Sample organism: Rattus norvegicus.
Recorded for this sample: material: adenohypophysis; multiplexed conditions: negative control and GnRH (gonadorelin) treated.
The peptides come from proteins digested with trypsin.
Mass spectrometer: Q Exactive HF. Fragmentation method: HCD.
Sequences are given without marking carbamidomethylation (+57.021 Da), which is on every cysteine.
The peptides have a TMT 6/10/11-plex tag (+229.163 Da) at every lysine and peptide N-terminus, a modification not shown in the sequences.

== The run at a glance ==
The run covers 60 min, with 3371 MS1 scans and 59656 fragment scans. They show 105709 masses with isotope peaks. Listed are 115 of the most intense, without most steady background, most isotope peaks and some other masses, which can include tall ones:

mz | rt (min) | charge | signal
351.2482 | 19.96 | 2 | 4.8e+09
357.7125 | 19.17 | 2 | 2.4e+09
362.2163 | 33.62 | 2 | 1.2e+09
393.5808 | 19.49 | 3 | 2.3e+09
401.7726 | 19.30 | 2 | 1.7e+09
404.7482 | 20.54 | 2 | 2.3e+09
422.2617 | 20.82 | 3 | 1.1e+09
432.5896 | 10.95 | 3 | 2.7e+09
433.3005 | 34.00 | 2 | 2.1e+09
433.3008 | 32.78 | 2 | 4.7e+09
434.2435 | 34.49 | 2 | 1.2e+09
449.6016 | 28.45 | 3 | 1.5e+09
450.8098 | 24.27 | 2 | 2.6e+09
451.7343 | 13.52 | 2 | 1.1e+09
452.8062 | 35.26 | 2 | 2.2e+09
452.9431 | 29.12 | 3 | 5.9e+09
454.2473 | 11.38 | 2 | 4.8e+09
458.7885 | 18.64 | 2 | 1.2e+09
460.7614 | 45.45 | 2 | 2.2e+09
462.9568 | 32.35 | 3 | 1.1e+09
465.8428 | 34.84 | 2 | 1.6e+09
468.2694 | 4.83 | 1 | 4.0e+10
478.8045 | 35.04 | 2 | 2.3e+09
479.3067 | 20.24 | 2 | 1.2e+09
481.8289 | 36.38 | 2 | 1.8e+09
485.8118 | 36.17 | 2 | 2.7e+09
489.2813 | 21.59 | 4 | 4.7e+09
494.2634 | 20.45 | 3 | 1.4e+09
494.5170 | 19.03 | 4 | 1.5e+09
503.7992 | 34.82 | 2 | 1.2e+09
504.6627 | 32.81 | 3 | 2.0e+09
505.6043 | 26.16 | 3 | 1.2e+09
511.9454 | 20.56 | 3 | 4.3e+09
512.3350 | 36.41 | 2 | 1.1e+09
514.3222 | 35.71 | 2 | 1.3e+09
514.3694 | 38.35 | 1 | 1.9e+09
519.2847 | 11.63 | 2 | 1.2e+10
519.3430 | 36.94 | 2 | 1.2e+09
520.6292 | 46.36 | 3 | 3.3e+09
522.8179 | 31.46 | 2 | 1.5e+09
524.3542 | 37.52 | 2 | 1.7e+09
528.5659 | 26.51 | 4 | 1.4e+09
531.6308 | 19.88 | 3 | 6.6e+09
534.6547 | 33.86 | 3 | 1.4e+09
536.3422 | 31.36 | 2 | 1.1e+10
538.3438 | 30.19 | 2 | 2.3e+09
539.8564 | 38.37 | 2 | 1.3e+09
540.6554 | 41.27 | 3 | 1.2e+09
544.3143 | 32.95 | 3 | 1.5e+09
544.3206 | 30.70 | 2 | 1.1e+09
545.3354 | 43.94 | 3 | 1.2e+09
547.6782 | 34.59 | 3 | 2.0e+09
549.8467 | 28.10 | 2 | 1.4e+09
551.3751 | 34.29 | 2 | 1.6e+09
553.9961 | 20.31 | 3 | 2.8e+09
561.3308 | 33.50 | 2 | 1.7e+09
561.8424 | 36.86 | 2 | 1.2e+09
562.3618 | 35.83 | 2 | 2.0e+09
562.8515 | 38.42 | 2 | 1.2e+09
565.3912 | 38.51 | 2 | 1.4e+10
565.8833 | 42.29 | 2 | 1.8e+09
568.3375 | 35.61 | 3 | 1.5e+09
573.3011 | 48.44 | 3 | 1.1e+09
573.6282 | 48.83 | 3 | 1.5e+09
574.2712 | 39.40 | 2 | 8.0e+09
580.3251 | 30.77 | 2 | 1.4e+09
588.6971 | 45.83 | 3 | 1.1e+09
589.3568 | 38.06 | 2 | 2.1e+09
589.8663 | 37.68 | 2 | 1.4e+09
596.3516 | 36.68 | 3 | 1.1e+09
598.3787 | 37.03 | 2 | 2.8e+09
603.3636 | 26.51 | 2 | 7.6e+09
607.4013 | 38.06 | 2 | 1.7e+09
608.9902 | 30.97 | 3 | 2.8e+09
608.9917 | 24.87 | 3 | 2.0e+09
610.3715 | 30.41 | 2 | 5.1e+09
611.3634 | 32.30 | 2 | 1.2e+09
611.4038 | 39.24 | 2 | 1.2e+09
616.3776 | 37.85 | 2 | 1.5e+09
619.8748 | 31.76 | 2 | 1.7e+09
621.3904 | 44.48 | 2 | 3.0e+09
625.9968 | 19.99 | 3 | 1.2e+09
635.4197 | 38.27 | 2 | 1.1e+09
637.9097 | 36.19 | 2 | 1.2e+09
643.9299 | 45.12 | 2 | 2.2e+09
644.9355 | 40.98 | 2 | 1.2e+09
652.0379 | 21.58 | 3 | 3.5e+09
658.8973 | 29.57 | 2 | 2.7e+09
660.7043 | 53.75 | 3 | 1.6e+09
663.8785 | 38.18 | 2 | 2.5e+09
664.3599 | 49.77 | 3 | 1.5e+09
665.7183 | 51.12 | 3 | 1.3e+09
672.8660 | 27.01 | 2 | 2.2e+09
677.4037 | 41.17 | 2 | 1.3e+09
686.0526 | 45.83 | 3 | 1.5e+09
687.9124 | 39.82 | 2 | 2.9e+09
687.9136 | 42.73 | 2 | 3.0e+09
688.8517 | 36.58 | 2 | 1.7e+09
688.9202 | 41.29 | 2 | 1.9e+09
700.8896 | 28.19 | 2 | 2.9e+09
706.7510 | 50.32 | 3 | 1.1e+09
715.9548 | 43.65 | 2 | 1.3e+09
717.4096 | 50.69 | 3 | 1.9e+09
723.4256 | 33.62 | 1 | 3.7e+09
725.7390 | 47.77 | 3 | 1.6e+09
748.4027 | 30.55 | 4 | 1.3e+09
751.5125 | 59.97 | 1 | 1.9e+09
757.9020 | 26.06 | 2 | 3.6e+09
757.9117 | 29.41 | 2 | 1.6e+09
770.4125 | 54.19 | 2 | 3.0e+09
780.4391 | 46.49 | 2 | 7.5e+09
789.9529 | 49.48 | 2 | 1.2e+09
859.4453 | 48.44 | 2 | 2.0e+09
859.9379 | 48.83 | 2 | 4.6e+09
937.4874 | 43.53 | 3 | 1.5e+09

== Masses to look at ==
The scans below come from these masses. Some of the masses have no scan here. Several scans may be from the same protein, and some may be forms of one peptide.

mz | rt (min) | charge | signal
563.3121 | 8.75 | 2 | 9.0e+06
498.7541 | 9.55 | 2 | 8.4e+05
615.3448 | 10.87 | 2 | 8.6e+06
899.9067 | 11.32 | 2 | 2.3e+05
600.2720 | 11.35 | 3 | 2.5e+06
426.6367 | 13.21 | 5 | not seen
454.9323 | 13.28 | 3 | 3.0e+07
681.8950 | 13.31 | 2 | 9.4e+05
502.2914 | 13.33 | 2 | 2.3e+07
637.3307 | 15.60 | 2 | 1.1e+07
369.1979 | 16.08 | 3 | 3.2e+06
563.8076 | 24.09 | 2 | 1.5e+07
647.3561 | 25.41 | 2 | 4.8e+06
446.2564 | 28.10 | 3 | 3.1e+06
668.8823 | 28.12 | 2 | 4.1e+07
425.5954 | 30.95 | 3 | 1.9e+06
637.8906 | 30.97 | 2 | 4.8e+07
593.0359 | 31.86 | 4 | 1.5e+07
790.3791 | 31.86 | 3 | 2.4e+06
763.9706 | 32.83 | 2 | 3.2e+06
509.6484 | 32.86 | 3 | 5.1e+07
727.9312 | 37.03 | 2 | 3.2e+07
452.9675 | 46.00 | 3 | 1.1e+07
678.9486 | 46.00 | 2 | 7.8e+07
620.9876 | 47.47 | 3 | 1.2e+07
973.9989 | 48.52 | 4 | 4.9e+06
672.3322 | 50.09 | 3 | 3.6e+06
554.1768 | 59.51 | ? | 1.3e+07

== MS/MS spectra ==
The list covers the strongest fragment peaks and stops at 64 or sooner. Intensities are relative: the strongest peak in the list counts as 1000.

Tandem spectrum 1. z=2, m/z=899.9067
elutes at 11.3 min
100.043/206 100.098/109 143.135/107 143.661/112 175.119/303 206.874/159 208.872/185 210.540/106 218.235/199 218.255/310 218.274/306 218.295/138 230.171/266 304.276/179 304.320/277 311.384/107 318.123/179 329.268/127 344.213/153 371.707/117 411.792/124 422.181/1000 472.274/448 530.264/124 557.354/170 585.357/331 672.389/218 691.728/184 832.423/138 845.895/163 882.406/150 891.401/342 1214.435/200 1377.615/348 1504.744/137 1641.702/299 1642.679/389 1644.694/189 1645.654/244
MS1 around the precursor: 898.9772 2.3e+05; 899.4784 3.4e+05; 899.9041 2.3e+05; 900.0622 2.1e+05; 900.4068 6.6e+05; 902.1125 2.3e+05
Leading candidate: GGQISCSTNQDSCR [very high]
From: Phospholipase A2, membrane associated (Pla2g2a, P14423)
Peak identities:
- y1, 175.119
- whole tag, 230.171
- y2-NH3, 318.123
- b2, 344.213
- y3, 422.181
- b3, 472.274
- b4, 585.357
- b5, 672.389
- b6, 832.423
- prec-NH3^2, 891.401
- b11, 1377.615

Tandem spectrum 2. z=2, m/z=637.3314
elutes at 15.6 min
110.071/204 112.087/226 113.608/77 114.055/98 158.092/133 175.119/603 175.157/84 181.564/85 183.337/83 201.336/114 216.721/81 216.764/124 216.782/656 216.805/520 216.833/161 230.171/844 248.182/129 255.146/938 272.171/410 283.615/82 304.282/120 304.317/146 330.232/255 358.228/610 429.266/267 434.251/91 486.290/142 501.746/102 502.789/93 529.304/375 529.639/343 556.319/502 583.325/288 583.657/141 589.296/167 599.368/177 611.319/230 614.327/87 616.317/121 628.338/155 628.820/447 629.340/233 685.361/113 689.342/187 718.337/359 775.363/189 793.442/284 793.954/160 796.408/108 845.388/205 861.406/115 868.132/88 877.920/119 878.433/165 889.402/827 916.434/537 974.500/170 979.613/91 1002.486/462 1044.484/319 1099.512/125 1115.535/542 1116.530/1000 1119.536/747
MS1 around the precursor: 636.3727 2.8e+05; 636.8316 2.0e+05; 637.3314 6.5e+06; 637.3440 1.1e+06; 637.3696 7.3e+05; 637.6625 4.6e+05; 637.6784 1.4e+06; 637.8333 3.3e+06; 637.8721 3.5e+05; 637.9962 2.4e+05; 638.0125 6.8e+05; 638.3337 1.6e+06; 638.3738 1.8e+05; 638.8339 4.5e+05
Leading candidate: QACEGNLPR [very high]
From: Anaphase-promoting complex subunit 1 (Anapc1, A6HQ36)
Peak identities:
- imm. R-NH3, 112.087
- y1-NH3, 158.092
- y1, 175.119
- whole tag, 230.171
- y2-NH3, 255.146
- y2, 272.171
- a1, 330.232
- b1, 358.228
- b2, 429.266
- y5, 556.319
- b3, 589.296
- prec-NH3^2, 628.820
- y6, 685.361
- b4, 718.337
- b5, 775.363
- y7, 845.388
- a6, 861.406
- b6, 889.402
- y8, 916.434
- b7, 1002.486

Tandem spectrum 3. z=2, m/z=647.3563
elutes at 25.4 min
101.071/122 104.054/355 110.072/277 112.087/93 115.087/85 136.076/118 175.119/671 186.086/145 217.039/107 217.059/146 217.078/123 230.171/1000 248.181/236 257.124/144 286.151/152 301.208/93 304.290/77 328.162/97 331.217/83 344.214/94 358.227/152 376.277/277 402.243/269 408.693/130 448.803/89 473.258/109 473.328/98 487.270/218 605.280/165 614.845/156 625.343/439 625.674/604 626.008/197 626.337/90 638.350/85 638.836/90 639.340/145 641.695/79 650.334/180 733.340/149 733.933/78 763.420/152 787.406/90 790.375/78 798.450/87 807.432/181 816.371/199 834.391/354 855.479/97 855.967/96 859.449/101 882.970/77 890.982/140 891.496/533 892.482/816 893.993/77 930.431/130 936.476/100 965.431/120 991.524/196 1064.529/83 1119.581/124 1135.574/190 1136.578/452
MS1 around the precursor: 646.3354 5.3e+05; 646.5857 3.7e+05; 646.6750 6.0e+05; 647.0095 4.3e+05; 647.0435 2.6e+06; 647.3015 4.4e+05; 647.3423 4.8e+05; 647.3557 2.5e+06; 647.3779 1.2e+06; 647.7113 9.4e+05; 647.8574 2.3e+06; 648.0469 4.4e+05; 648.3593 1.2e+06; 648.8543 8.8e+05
Leading candidate: QEYLEVQR [very high]
From: Hepatocyte growth factor-regulated tyrosine kinase substrate (Hgs, Q9JJ50)
Peak identities:
- imm. Q, 101.071
- imm. R-NH3, 112.087
- imm. Y, 136.076
- y1, 175.119
- whole tag, 230.171
- y2-NH3, 286.151
- b1, 358.227
- y3, 402.243
- b2, 487.270
- prec-H2O^2, 638.350
- prec-NH3^2, 638.836
- b3, 650.334
- b4, 763.420
- y6, 807.432
- y7, 936.476
- b6, 991.524
- b7, 1119.581

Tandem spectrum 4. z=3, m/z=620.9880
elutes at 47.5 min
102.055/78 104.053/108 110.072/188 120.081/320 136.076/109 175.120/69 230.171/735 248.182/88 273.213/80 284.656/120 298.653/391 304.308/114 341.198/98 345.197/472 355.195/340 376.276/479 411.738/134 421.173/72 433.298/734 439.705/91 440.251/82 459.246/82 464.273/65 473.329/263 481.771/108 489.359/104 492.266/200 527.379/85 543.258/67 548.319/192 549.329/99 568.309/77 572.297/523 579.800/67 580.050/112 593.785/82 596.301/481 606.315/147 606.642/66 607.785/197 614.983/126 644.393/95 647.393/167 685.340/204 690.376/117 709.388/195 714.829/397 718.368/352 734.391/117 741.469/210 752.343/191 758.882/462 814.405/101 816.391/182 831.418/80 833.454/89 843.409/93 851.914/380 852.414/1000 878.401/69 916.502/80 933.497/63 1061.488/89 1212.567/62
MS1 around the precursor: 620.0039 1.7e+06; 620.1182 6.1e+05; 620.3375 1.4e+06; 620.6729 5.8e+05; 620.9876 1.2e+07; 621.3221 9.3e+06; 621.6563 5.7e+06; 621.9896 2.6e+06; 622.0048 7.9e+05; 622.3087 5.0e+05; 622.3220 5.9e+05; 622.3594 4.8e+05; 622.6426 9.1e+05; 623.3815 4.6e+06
Leading candidate: DFPELTMEVDGK, carrying a sodium ion in place of a proton (+21.982 Da) at an undetermined site [high]
From: V-type proton ATPase catalytic subunit A (Atp6v1a, A0A1W2Q641)
Peak identities:
- imm. E, 102.055
- imm. M, 104.053
- imm. F, 120.081
- whole tag, 230.171
- b1, 345.197
- y1, 376.276
- y2, 433.298
- a2, 464.273
- b2, 492.266
- y8^2, 572.297
- prec-H2O^3, 614.983
- y4, 647.393
- y10^2, 685.340
- b4, 718.368
- y11^2, 758.882

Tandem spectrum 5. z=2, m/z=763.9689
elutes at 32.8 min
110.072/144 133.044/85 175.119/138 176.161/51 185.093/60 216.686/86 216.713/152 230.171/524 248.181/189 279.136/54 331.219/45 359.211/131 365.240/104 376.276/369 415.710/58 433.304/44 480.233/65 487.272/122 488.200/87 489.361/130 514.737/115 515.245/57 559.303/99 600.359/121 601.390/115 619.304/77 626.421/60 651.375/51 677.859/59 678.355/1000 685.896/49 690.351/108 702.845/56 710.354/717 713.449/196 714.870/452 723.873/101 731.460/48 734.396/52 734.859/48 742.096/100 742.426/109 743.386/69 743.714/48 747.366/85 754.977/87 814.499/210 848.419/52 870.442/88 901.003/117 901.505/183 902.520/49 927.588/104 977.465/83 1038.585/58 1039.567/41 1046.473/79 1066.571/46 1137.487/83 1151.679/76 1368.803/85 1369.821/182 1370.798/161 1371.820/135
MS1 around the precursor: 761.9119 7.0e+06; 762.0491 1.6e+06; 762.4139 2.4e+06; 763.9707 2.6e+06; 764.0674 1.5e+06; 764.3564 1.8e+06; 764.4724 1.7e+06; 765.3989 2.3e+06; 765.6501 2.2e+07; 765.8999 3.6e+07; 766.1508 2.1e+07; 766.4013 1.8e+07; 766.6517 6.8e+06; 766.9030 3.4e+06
Leading candidate: EQLLTSHLK [very high]
From: Ro60, Y RNA binding protein (Ro60, A0ABK0LK12)
Peak identities:
- imm. H, 110.072
- whole tag, 230.171
- a1, 331.219
- b1, 359.211
- y1, 376.276
- b2, 487.272
- y2, 489.361
- b3, 600.359
- y3, 626.421
- b4, 713.449
- prec-H2O^2, 754.977
- b5, 814.499
- y6, 927.588
- b7, 1038.585
- b8, 1151.679

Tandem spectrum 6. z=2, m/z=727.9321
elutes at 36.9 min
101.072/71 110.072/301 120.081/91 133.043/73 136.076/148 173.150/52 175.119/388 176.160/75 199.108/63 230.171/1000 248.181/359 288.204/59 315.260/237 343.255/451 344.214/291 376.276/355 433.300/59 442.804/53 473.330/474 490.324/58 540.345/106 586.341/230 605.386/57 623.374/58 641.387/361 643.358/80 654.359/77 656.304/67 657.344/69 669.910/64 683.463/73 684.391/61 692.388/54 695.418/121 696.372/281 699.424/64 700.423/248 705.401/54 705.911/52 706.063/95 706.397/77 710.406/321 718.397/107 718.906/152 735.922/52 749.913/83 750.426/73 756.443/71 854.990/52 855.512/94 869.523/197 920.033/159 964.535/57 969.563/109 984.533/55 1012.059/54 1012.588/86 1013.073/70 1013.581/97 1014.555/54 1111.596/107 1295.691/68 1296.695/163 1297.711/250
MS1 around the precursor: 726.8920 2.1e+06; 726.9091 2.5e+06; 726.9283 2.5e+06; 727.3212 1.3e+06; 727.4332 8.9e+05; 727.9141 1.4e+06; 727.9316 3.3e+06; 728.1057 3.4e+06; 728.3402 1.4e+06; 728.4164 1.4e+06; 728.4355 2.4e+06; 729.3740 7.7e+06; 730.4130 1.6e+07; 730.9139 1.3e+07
Leading candidate: LQDGIVNPTIR [very high]
From: ATM interactor (Atmin, F1LN81)
Peak identities:
- imm. Q, 101.072
- y1, 175.119
- whole tag, 230.171
- y2, 288.204
- a1, 315.260
- b1, 343.255
- b3, 586.341
- b4, 643.358
- y6, 699.424
- b5, 756.443
- b6, 855.512
- y8, 869.523
- b7, 969.563
- y9, 984.533

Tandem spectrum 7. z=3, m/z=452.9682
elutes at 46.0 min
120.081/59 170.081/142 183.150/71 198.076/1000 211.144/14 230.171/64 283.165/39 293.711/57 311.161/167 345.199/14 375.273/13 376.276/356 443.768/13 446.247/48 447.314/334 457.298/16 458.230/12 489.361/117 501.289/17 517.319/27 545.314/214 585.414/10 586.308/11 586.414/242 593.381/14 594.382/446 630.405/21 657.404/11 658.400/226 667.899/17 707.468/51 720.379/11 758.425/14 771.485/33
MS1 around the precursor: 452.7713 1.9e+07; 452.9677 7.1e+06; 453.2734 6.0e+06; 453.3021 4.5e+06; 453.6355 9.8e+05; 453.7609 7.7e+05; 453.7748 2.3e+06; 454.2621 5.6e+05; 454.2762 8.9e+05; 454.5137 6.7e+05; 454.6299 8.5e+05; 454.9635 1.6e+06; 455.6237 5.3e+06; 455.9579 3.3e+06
Leading candidate: DTVILPIK [very high]
From: Outer mitochondrial transmembrane helix translocase (Atad1, Q505J9)
Peak identities:
- whole tag, 230.171
- y3^2, 293.711
- b1, 345.199
- y1, 376.276
- b2, 446.247
- y2, 489.361
- a3, 517.319
- b3, 545.314
- y3, 586.414
- a4, 630.405
- b4, 658.400
- b5, 771.485

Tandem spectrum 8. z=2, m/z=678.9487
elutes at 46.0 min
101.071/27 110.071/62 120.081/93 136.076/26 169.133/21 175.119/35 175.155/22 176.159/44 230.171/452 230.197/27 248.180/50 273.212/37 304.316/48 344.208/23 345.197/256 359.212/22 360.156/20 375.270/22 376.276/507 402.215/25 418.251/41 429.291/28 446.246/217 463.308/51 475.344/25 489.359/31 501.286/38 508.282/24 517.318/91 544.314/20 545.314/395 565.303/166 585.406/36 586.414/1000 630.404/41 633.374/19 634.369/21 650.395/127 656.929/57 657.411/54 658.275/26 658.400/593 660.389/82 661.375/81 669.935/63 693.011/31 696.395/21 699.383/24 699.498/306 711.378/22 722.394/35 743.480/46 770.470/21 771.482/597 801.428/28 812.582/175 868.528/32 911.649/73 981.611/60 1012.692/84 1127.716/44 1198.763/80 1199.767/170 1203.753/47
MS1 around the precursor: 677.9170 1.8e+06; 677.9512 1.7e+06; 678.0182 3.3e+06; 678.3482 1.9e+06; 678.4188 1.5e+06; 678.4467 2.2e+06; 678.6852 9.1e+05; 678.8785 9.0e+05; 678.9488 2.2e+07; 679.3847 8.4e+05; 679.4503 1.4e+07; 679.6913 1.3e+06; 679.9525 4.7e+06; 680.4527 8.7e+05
Same neutral mass as scan 7, at another charge and at about the same time. The peaks in common include that scan's b1, b2, b3, b4, b5, y1, y2 and y3.
Leading candidate: DTVILPIK [very high]
From: Outer mitochondrial transmembrane helix translocase (Atad1, Q505J9)
Peak identities:
- whole tag, 230.171
- b1, 345.197
- y1, 376.276
- a2, 418.251
- b2, 446.246
- y2, 489.359
- a3, 517.318
- b3, 545.314
- y3, 586.414
- a4, 630.404
- b4, 658.400
- prec-H2O^2, 669.935
- y4, 699.498
- b5, 771.482
- y5, 812.582
- b6, 868.528
- y6, 911.649
- b7, 981.611
- y7, 1012.692

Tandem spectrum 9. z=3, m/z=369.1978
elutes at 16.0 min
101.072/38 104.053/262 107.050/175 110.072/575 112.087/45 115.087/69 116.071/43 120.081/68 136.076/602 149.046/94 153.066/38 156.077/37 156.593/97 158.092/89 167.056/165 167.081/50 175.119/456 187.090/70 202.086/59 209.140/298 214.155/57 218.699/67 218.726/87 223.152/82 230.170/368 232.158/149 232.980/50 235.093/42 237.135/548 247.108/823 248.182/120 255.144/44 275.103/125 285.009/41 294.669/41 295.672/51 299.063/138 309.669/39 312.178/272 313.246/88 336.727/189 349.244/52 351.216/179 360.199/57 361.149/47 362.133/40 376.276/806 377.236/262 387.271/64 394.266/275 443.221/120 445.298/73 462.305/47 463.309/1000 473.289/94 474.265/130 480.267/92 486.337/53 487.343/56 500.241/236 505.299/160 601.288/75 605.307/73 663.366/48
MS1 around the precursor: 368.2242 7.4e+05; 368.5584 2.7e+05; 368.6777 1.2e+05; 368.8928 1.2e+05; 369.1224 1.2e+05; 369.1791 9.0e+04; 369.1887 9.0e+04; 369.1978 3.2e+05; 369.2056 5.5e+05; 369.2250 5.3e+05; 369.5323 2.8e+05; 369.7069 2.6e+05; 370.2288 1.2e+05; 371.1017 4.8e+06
Leading candidate: FQTGMHR [very high]
From: Anaphase-promoting complex subunit 1 (Anapc1, A6HQ36)
Peak identities:
- imm. Q, 101.072
- imm. M, 104.053
- imm. H, 110.072
- imm. R-NH3, 112.087
- imm. F, 120.081
- y2^2, 156.593
- y1-NH3, 158.092
- y1, 175.119
- whole tag, 230.170
- y2, 312.178
- a1, 349.244
- b1, 377.236
- y3, 443.221
- y4, 500.241
- b2, 505.299
- y5, 601.288
- b4, 663.366

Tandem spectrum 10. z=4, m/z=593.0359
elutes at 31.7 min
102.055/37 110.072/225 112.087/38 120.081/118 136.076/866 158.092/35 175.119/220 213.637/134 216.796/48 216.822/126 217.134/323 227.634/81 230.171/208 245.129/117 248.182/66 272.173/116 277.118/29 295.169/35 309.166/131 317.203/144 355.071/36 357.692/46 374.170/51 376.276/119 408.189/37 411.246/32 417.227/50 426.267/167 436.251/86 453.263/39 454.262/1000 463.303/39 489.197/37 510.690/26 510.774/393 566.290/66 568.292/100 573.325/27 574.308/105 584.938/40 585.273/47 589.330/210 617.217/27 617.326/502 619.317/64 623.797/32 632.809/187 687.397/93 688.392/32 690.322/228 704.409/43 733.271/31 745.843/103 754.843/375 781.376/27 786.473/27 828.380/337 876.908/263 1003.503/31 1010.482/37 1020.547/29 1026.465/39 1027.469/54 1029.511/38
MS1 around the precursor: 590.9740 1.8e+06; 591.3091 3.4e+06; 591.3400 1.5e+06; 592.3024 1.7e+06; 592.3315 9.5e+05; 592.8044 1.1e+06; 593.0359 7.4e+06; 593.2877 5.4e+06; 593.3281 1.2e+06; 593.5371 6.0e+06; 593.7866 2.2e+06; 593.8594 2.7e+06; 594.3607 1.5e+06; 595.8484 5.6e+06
Leading candidate: SHYPFEDEDGCVIYRPR [very high]
From: C3 and PZP-like, alpha-2-macroglobulin domain containing 8 (Mug6, A0A8I6AMC9)
Peak identities:
- imm. E, 102.055
- imm. H, 110.072
- imm. R-NH3, 112.087
- imm. F, 120.081
- imm. Y, 136.076
- y1-NH3, 158.092
- y1, 175.119
- PF-CO internal, 217.134
- b2^2, 227.634
- whole tag, 230.171
- PF internal, 245.129
- y2, 272.173
- FE internal, 277.118
- b3^2, 309.166
- b1, 317.203
- b4^2, 357.692
- PFE internal, 374.170
- YPF internal, 408.189
- y3-NH3, 411.246
- YRP internal, 417.227
- a2, 426.267
- b2-H2O, 436.251
- b2, 454.262
- PFED internal, 489.197
- y8^2, 510.774
- y9^2, 568.292
- y4-H2O, 573.325
- y4-NH3, 574.308
- y14^3, 584.938
- y14^3 13C, 585.273
- a3, 589.330
- b3, 617.326
- y10-H2O^2, 623.797
- y10^2, 632.809
- y5-NH3, 687.397
- y11^2, 690.322
- PFEDED internal, 733.271
- y12-H2O^2, 745.843
- y12^2, 754.843
- y13^2, 828.380
- y14^2, 876.908
- y8, 1020.547

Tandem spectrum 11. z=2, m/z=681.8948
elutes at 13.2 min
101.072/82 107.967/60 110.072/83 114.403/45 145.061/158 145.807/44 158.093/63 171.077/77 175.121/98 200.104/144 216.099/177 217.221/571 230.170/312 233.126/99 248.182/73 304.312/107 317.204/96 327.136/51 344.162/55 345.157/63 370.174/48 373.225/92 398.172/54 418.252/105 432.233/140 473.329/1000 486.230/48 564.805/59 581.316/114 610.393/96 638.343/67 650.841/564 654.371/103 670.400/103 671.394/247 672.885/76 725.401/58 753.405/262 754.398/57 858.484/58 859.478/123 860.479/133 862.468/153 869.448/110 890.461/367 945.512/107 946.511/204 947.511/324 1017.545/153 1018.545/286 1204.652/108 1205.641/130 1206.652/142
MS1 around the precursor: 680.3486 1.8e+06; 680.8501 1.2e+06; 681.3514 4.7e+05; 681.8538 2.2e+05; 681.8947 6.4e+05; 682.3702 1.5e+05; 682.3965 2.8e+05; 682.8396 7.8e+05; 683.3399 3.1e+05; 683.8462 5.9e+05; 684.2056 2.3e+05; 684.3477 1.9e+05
Leading candidate: STYTAHPK [high]
From: Hepatocyte growth factor-regulated tyrosine kinase substrate (Hgs, Q9JJ50)
Peak identities:
- imm. H, 110.072
- whole tag, 230.170
- b1, 317.204
- b2, 418.252
- y2, 473.329
- b3, 581.316
- y3, 610.393
- prec-H2O^2, 672.885
- b5, 753.405
- a6, 862.468
- b6, 890.461

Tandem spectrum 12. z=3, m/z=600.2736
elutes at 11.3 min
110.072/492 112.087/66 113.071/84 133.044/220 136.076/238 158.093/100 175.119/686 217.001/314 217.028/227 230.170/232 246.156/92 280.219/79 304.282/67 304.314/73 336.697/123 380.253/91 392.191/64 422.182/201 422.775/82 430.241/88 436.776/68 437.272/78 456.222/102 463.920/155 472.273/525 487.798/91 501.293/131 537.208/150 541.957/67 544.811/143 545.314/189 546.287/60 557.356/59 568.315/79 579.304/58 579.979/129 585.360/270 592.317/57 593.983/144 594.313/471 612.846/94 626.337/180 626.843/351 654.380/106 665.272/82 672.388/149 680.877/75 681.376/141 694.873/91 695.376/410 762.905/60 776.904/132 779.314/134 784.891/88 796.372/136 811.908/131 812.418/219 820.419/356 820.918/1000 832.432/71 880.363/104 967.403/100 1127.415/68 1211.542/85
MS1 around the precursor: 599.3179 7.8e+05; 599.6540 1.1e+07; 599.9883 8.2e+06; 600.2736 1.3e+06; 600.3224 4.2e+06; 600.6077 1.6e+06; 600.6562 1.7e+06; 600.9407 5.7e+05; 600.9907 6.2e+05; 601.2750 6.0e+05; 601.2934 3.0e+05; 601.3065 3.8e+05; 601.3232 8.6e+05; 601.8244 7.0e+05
Same neutral mass as scan 1, in a different charge state and at about the same time. Shared peaks include that scan's b3, b4, b5, b6, y1 and y3.
Leading candidate: GGQISCSTNQDSCR [very high]
From: Phospholipase A2, membrane associated (Pla2g2a, P14423)
Peak identities:
- imm. R-NH3, 112.087
- imm. C(cam), 133.044
- y1-NH3, 158.093
- y1, 175.119
- whole tag, 230.170
- y3, 422.182
- b3, 472.273
- y4, 537.208
- b4, 585.360
- b5-H2O, 654.380
- y5, 665.272
- b5, 672.388
- y6, 779.314
- b6, 832.432
- y7, 880.363
- y8, 967.403
- y9, 1127.415

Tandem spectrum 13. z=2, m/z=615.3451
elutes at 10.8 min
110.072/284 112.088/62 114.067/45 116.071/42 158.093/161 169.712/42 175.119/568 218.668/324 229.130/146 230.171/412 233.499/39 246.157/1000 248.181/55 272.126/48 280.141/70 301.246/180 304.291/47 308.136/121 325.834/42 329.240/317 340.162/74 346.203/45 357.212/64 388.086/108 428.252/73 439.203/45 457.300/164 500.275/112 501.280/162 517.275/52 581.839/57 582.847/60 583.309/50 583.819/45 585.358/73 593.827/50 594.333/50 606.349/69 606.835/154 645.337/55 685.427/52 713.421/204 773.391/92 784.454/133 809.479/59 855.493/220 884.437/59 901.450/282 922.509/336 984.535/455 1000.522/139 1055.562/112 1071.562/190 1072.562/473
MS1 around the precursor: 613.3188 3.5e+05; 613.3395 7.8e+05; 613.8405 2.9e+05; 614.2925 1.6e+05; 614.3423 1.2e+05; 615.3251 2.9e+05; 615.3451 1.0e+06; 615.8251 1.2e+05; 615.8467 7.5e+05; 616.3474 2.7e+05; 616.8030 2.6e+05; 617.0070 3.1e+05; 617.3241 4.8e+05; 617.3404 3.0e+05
Leading candidate: VQQQAAEAR [very high]
From: Large ribosomal subunit protein mL64 (Gadd45gip1, Q5XJW2)
Peak identities:
- imm. R-NH3, 112.088
- y1-NH3, 158.093
- y1, 175.119
- y2-NH3, 229.130
- whole tag, 230.171
- y2, 246.157
- AAE internal, 272.126
- a1, 301.246
- b1, 329.240
- b2, 457.300
- y5, 517.275
- b3, 585.358
- prec-NH3^2, 606.835
- y6, 645.337
- b4, 713.421
- y7, 773.391
- b5, 784.454
- b6, 855.493
- y8, 901.450
- b7, 984.535
- b8, 1055.562

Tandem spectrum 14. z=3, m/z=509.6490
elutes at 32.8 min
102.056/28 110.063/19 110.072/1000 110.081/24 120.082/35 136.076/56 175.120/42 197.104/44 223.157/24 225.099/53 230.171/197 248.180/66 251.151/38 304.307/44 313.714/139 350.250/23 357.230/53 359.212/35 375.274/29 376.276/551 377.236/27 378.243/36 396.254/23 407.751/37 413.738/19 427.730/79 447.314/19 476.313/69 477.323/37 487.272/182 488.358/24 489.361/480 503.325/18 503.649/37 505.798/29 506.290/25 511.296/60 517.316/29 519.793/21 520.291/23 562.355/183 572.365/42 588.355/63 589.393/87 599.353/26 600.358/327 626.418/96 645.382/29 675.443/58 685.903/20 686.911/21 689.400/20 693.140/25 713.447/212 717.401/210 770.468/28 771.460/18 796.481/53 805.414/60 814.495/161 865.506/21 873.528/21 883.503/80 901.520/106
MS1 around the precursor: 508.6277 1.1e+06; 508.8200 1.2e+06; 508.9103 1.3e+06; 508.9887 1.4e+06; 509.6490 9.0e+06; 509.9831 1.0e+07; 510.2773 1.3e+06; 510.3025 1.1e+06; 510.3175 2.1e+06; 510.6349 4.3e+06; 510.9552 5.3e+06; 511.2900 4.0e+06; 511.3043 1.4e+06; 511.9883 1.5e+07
The same neutral mass as scan 5, at another charge and at about the same time. The peaks in common include scan 5's b1, b2, b3, b4, b5, y1, y2 and y3.
Leading candidate: EQLLTSHLK [very high]
From: Ro60, Y RNA binding protein (Ro60, A0ABK0LK12)
Peak identities:
- imm. E, 102.056
- imm. H, 110.072
- SH-CO internal, 197.104
- HL-CO internal, 223.157
- SH internal, 225.099
- whole tag, 230.171
- HL internal, 251.151
- y3^2, 313.714
- y4^2, 357.230
- b1, 359.212
- y1, 376.276
- y5^2, 407.751
- b2, 487.272
- y2, 489.361
- prec-H2O^3, 503.649
- b7^2, 519.793
- b7^2 13C, 520.291
- a3, 572.365
- b3, 600.358
- y3, 626.418
- b4, 713.447
- b5-H2O, 796.481
- b5, 814.495
- a6, 873.528
- b6-H2O, 883.503
- b6, 901.520

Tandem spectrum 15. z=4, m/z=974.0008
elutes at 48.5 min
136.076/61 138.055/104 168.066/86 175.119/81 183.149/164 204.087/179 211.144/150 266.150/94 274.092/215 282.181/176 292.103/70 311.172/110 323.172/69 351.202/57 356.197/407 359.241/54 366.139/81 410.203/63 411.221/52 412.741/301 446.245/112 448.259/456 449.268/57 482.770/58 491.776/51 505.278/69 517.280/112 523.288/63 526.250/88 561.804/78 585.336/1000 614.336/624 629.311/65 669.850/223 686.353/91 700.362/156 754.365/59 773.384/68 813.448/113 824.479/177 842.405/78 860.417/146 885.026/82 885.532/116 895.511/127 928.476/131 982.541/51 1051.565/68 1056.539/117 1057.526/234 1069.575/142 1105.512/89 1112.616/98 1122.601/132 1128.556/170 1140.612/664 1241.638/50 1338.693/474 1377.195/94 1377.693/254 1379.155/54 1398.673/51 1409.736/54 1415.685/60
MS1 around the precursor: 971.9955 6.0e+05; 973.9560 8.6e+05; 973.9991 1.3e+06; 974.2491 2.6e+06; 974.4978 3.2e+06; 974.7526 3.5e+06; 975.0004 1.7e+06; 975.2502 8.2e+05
Leading candidate: SEPAPLASSAPPAGSLYSSPVNSSAPLAEDIDPELAR [very high]
From: Hepatocyte growth factor-regulated tyrosine kinase substrate (Hgs, Q9JJ50)
Peak identities:
- imm. Y, 136.076
- y1, 175.119
- PL-CO internal, 183.149
- PL internal, 211.144
- PAP internal, 266.150
- APL internal, 282.181
- PVN internal, 311.172
- PPAG internal, 323.172
- y3, 359.241
- PPAGS internal, 410.203
- b2, 446.245
- PPAGSL internal, 523.288
- PLAED internal, 526.250
- y5, 585.336
- b4, 614.336
- y12^2, 669.850
- y6, 700.362
- y7, 813.448
- b6, 824.479
- b7, 895.511
- y8, 928.476
- b8, 982.541
- b9-H2O, 1051.565
- y9, 1057.526
- b9, 1069.575
- a10, 1112.616
- b10-H2O, 1122.601
- y10, 1128.556
- b10, 1140.612
- y11, 1241.638
- y12, 1338.693
- y27^2, 1377.195
- y27^2 13C, 1377.693
- y13, 1409.736

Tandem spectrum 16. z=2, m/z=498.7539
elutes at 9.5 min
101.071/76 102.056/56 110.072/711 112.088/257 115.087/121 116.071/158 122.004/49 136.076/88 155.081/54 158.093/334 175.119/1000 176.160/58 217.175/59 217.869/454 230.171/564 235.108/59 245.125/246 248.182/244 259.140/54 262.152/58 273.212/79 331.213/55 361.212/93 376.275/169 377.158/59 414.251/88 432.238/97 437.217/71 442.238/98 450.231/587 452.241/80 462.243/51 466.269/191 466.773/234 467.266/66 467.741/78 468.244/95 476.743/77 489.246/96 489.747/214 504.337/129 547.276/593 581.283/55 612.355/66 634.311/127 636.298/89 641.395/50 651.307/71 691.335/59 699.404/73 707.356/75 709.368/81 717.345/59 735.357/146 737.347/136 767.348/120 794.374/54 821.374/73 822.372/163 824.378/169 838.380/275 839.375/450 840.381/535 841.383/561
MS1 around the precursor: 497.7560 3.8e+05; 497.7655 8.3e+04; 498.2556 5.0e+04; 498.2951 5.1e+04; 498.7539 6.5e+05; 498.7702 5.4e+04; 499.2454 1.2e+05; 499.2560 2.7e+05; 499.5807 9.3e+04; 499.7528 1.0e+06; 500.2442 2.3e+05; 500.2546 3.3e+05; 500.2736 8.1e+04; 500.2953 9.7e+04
Leading candidate: MADSTSR [high]
From: V-type proton ATPase catalytic subunit A (Atp6v1a, A0A1W2Q641)
Peak identities:
- imm. R-NH3, 112.088
- y1-NH3, 158.093
- y1, 175.119
- whole tag, 230.171
- y2-NH3, 245.125
- y2, 262.152
- b1, 361.212
- y4, 450.231
- prec-H2O^2, 489.747
- b3, 547.276
- b4, 634.311
- y6, 636.298
- b5-H2O, 717.345
- b5, 735.357

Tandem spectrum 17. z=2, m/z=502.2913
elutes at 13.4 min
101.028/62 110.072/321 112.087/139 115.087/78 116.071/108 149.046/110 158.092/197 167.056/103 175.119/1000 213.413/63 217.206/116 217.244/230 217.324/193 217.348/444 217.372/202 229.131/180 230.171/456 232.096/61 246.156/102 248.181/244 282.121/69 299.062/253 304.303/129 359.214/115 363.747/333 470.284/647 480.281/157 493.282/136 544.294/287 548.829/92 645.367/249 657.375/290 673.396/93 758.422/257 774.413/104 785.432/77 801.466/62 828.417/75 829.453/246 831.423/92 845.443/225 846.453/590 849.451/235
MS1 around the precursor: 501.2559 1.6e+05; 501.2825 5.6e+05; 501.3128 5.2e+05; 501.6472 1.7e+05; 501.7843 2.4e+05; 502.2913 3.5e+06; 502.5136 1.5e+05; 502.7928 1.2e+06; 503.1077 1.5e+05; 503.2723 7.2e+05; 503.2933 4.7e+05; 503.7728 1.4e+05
Leading candidate: EGQLTAR [high]
From: Protein O-glucosyltransferase 3 (Poglut3, Q566E5)
Peak identities:
- imm. R-NH3, 112.087
- y1-NH3, 158.092
- y1, 175.119
- y2-NH3, 229.131
- whole tag, 230.171
- y2, 246.156
- b1, 359.214
- prec-H2O^2, 493.282
- b3, 544.294
- y6, 645.367
- b4, 657.375
- b5, 758.422
- a6, 801.466
- b6, 829.453

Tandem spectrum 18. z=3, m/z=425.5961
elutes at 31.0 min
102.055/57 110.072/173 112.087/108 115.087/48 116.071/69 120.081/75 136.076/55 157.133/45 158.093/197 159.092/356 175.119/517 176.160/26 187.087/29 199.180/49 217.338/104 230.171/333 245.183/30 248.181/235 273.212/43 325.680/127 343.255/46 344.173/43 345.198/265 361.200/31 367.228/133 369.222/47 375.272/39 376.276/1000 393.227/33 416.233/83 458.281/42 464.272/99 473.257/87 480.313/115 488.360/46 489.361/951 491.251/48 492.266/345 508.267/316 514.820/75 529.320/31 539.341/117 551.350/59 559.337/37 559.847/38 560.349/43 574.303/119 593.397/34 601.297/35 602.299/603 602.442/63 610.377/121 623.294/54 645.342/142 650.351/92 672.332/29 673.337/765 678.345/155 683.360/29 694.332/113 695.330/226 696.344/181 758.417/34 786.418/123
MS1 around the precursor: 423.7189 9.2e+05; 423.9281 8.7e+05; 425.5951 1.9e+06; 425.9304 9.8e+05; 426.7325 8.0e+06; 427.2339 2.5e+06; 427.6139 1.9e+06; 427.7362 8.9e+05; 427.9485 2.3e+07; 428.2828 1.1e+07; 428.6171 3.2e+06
Leading candidate: ADGEAILK [very high]
From: Spermine synthase (Sms, Q3MIE9)
Peak identities:
- imm. E, 102.055
- whole tag, 230.171
- y2^2, 245.183
- a1, 273.212
- y1, 376.276
- b2, 416.233
- b3, 473.257
- y2, 489.361
- a4, 574.303
- b4, 602.299
- y3, 602.442
- a5, 645.342
- b5, 673.337
- b6, 786.418

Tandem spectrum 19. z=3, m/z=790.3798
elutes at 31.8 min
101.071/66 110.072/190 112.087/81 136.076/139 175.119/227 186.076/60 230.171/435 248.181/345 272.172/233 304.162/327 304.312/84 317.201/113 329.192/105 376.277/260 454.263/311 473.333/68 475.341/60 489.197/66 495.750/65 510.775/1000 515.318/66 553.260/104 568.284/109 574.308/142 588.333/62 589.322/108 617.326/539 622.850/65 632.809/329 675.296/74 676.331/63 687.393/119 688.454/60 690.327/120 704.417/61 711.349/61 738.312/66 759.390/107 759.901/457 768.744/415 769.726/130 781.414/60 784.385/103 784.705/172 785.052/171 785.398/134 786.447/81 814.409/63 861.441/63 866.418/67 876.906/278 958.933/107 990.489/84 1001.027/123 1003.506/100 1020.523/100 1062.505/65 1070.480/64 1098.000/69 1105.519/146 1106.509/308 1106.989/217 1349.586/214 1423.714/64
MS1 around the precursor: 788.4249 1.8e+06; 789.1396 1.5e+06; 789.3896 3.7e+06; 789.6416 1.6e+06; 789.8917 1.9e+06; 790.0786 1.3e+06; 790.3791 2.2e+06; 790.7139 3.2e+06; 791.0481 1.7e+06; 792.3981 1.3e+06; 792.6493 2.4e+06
The same neutral mass as scan 10, at another charge and at about the same time. Shared peaks include that scan's b3, y1, y2, y8^2, y9^2, y10^2, y11^2 and y14^2.
Leading candidate: SHYPFEDEDGCVIYRPR [very high]
From: C3 and PZP-like, alpha-2-macroglobulin domain containing 8 (Mug6, A0A8I6AMC9)
Peak identities:
- imm. H, 110.072
- imm. R-NH3, 112.087
- imm. Y, 136.076
- y1, 175.119
- whole tag, 230.171
- y2, 272.172
- b1, 317.201
- b2, 454.263
- PFED internal, 489.197
- b6^2, 495.750
- y8^2, 510.775
- b7^2, 553.260
- y9^2, 568.284
- y4-NH3, 574.308
- a3, 589.322
- b3, 617.326
- y10^2, 632.809
- b9^2, 675.296
- y5-NH3, 687.393
- y11^2, 690.327
- y5, 704.417
- prec-H2O^3, 784.385
- prec-NH3^3, 784.705
- b5, 861.441
- y14^2, 876.906
- b6, 990.489
- y8-NH3, 1003.506
- y8, 1020.523
- b16^2, 1098.000
- b7, 1105.519
- b9, 1349.586

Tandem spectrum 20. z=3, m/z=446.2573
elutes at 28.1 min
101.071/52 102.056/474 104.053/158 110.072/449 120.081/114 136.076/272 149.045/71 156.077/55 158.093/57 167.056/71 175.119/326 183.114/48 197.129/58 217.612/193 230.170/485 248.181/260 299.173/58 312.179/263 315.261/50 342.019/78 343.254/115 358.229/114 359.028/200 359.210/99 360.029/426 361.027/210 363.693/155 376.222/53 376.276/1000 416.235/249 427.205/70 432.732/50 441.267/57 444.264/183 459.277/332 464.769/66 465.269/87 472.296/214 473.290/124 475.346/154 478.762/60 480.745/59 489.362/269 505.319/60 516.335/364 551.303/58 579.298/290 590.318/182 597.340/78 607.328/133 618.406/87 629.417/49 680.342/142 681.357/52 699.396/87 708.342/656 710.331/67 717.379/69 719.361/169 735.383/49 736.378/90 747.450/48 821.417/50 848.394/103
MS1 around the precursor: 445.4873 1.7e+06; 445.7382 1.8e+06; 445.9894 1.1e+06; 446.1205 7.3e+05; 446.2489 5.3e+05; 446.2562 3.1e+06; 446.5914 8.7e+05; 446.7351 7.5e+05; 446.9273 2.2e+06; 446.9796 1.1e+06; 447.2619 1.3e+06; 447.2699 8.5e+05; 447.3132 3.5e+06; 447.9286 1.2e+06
Leading candidate: QTMEELK [very high]
From: Hepatocyte growth factor-regulated tyrosine kinase substrate (Hgs, Q9JJ50)
Peak identities:
- imm. Q, 101.071
- imm. E, 102.056
- imm. M, 104.053
- whole tag, 230.170
- b1, 358.229
- y1, 376.276
- b2-H2O, 441.267
- b2, 459.277
- y2, 489.362
- b3, 590.318
- y3, 618.406
- b4, 719.361
- y4, 747.450

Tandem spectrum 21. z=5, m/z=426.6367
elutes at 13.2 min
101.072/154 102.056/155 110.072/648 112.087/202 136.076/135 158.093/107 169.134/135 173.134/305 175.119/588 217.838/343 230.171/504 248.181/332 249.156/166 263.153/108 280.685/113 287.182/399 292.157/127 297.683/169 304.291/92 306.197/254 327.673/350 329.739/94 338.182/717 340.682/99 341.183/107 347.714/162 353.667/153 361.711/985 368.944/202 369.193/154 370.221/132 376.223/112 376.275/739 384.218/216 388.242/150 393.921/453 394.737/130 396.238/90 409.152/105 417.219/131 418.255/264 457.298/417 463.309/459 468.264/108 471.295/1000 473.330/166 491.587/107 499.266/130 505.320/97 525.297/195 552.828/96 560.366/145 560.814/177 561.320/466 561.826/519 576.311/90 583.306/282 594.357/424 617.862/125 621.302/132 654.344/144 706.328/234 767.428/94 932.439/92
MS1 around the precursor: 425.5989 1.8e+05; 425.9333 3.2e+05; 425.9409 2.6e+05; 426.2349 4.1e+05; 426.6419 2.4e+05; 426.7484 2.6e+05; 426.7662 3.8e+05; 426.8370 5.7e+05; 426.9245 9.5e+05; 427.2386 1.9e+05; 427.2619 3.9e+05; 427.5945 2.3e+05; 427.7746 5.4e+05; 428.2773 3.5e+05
Leading candidate: TGHEIPAEHRDPPSK [very high]
From: ATM interactor (Atmin, F1LN81)
Peak identities:
- imm. E, 102.056
- imm. H, 110.072
- imm. R-NH3, 112.087
- whole tag, 230.171
- b3^2, 263.153
- y3^2, 280.685
- b4^2, 327.673
- y1, 376.275
- b5^2, 384.218
- b2, 388.242
- y2, 463.309
- b7^2, 468.264
- b11^3, 491.587
- b3, 525.297
- y3, 560.366
- b4, 654.344
- PAEHRD internal, 706.328
- b5, 767.428

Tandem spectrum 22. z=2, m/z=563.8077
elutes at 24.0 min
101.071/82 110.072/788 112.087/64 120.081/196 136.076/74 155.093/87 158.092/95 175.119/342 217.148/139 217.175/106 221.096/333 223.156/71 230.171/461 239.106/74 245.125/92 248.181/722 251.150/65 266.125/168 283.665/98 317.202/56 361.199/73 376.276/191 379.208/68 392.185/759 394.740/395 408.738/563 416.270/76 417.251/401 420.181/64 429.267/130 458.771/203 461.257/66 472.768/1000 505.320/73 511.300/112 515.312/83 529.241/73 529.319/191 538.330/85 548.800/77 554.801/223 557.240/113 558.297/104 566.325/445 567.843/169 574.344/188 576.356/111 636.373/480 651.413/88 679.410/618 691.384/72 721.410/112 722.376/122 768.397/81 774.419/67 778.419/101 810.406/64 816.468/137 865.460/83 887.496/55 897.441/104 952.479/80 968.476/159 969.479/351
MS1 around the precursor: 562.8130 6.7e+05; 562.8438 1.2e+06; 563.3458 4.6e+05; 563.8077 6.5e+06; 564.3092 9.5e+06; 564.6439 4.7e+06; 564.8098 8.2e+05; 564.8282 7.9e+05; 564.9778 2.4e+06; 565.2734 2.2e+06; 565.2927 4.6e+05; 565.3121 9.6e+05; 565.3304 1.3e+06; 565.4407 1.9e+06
Leading candidate: SGSLFGSSR [high]
From: Anaphase-promoting complex subunit 1 (Anapc1, A6HQ36)
Peak identities:
- imm. R-NH3, 112.087
- imm. F, 120.081
- y1-NH3, 158.092
- y1, 175.119
- whole tag, 230.171
- y2-NH3, 245.125
- b1, 317.202
- b3, 461.257
- prec-H2O^2, 554.801
- b4, 574.344
- b5, 721.410
- b6, 778.419
- y8, 810.406
- b7, 865.460
- b8, 952.479

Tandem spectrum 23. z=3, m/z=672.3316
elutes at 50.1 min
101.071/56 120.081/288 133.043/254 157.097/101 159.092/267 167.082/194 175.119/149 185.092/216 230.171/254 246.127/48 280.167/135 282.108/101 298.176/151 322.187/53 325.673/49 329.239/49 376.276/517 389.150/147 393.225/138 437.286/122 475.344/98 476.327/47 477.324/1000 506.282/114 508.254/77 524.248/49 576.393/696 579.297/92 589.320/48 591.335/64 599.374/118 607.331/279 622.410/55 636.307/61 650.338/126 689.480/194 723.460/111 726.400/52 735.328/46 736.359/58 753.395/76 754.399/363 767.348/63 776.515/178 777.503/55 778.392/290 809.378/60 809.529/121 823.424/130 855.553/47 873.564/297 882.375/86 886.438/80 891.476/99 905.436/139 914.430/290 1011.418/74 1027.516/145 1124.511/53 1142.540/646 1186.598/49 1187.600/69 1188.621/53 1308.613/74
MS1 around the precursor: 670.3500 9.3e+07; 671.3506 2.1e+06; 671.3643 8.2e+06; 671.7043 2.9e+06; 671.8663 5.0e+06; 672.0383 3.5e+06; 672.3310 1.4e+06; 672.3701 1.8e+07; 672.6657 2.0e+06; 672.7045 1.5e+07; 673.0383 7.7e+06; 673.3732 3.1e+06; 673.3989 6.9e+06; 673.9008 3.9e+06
Leading candidate: ADYAQLLEDMQN[Deamidated]AFR [very high]
From: V-type proton ATPase catalytic subunit A (Atp6v1a, A0A1W2Q641)
Peak identities:
- imm. Q, 101.071
- imm. F, 120.081
- y1, 175.119
- whole tag, 230.171
- y2, 322.187
- y3, 393.225
- y4, 508.254
- b3, 579.297
- y5, 636.307
- b4, 650.338
- y6, 767.348
- b5, 778.392
- y7, 882.375
- b6, 891.476
- y8, 1011.418
- y9, 1124.511

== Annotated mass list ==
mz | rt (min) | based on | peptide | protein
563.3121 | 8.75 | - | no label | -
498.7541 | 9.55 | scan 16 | MADSTSR | Atp6v1a
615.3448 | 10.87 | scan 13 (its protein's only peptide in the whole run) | VQQQAAEAR | Gadd45gip1 (rests on one peptide)
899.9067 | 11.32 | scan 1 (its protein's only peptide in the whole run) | GGQISCSTNQDSCR | Pla2g2a (rests on one peptide)
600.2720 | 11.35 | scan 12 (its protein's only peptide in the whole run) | GGQISCSTNQDSCR | Pla2g2a (rests on one peptide)
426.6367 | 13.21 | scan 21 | TGHEIPAEHRDPPSK | Atmin
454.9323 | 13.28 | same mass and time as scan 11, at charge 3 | STYTAHPK | Hgs
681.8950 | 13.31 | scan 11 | STYTAHPK | Hgs
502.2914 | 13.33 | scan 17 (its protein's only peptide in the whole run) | EGQLTAR | Poglut3 (rests on one peptide)
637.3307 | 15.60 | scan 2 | QACEGNLPR | Anapc1
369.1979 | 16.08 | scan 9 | FQTGMHR | Anapc1
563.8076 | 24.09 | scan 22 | SGSLFGSSR | Anapc1
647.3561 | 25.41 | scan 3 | QEYLEVQR | Hgs
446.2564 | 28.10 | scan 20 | QTMEELK | Hgs
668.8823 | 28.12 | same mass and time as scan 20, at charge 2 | QTMEELK | Hgs
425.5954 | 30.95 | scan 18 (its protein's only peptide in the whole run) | ADGEAILK | Sms (rests on one peptide)
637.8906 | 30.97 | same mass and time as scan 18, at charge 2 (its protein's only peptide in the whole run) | ADGEAILK | Sms (rests on one peptide)
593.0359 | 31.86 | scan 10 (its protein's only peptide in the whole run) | SHYPFEDEDGCVIYRPR | Mug6 (rests on one peptide)
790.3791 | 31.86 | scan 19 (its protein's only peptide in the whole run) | SHYPFEDEDGCVIYRPR | Mug6 (rests on one peptide)
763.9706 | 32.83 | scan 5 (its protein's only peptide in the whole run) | EQLLTSHLK | Ro60 (rests on one peptide)
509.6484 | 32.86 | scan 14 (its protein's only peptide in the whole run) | EQLLTSHLK | Ro60 (rests on one peptide)
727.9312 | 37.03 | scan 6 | LQDGIVNPTIR | Atmin
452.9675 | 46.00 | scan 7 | DTVILPIK | Atad1
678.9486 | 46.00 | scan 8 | DTVILPIK | Atad1
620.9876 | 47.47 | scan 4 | DFPELTMEVDGK with a sodium ion in place of a proton (+21.982 Da) (unlocalised) | Atp6v1a
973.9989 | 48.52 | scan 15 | SEPAPLASSAPPAGSLYSSPVNSSAPLAEDIDPELAR | Hgs
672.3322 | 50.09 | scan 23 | ADYAQLLEDMQN[Deamidated]AFR | Atp6v1a
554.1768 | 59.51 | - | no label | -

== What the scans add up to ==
- Scans 2, 9 and 22: 3 peptides of Anaphase-promoting complex subunit 1 (Anapc1, A6HQ36). These scans cover residues 227-235, 986-994 and 1336-1342 of its 1944 residues.
- Scans 3, 11, 15 and 20: 4 peptides of Hepatocyte growth factor-regulated tyrosine kinase substrate (Hgs, Q9JJ50). These scans cover residues 87-93, 284-328 and 521-528 of its 776 residues.
- Scans 4, 16 and 23: 3 peptides of V-type proton ATPase catalytic subunit A (Atp6v1a, A0A1W2Q641). These scans cover residues 336-347, 393-399 and 645-659 of its 663 residues.
- Scans 6 and 21: 2 peptides of ATM interactor (Atmin, F1LN81). These scans cover residues 107-117 and 208-222 of its 814 residues.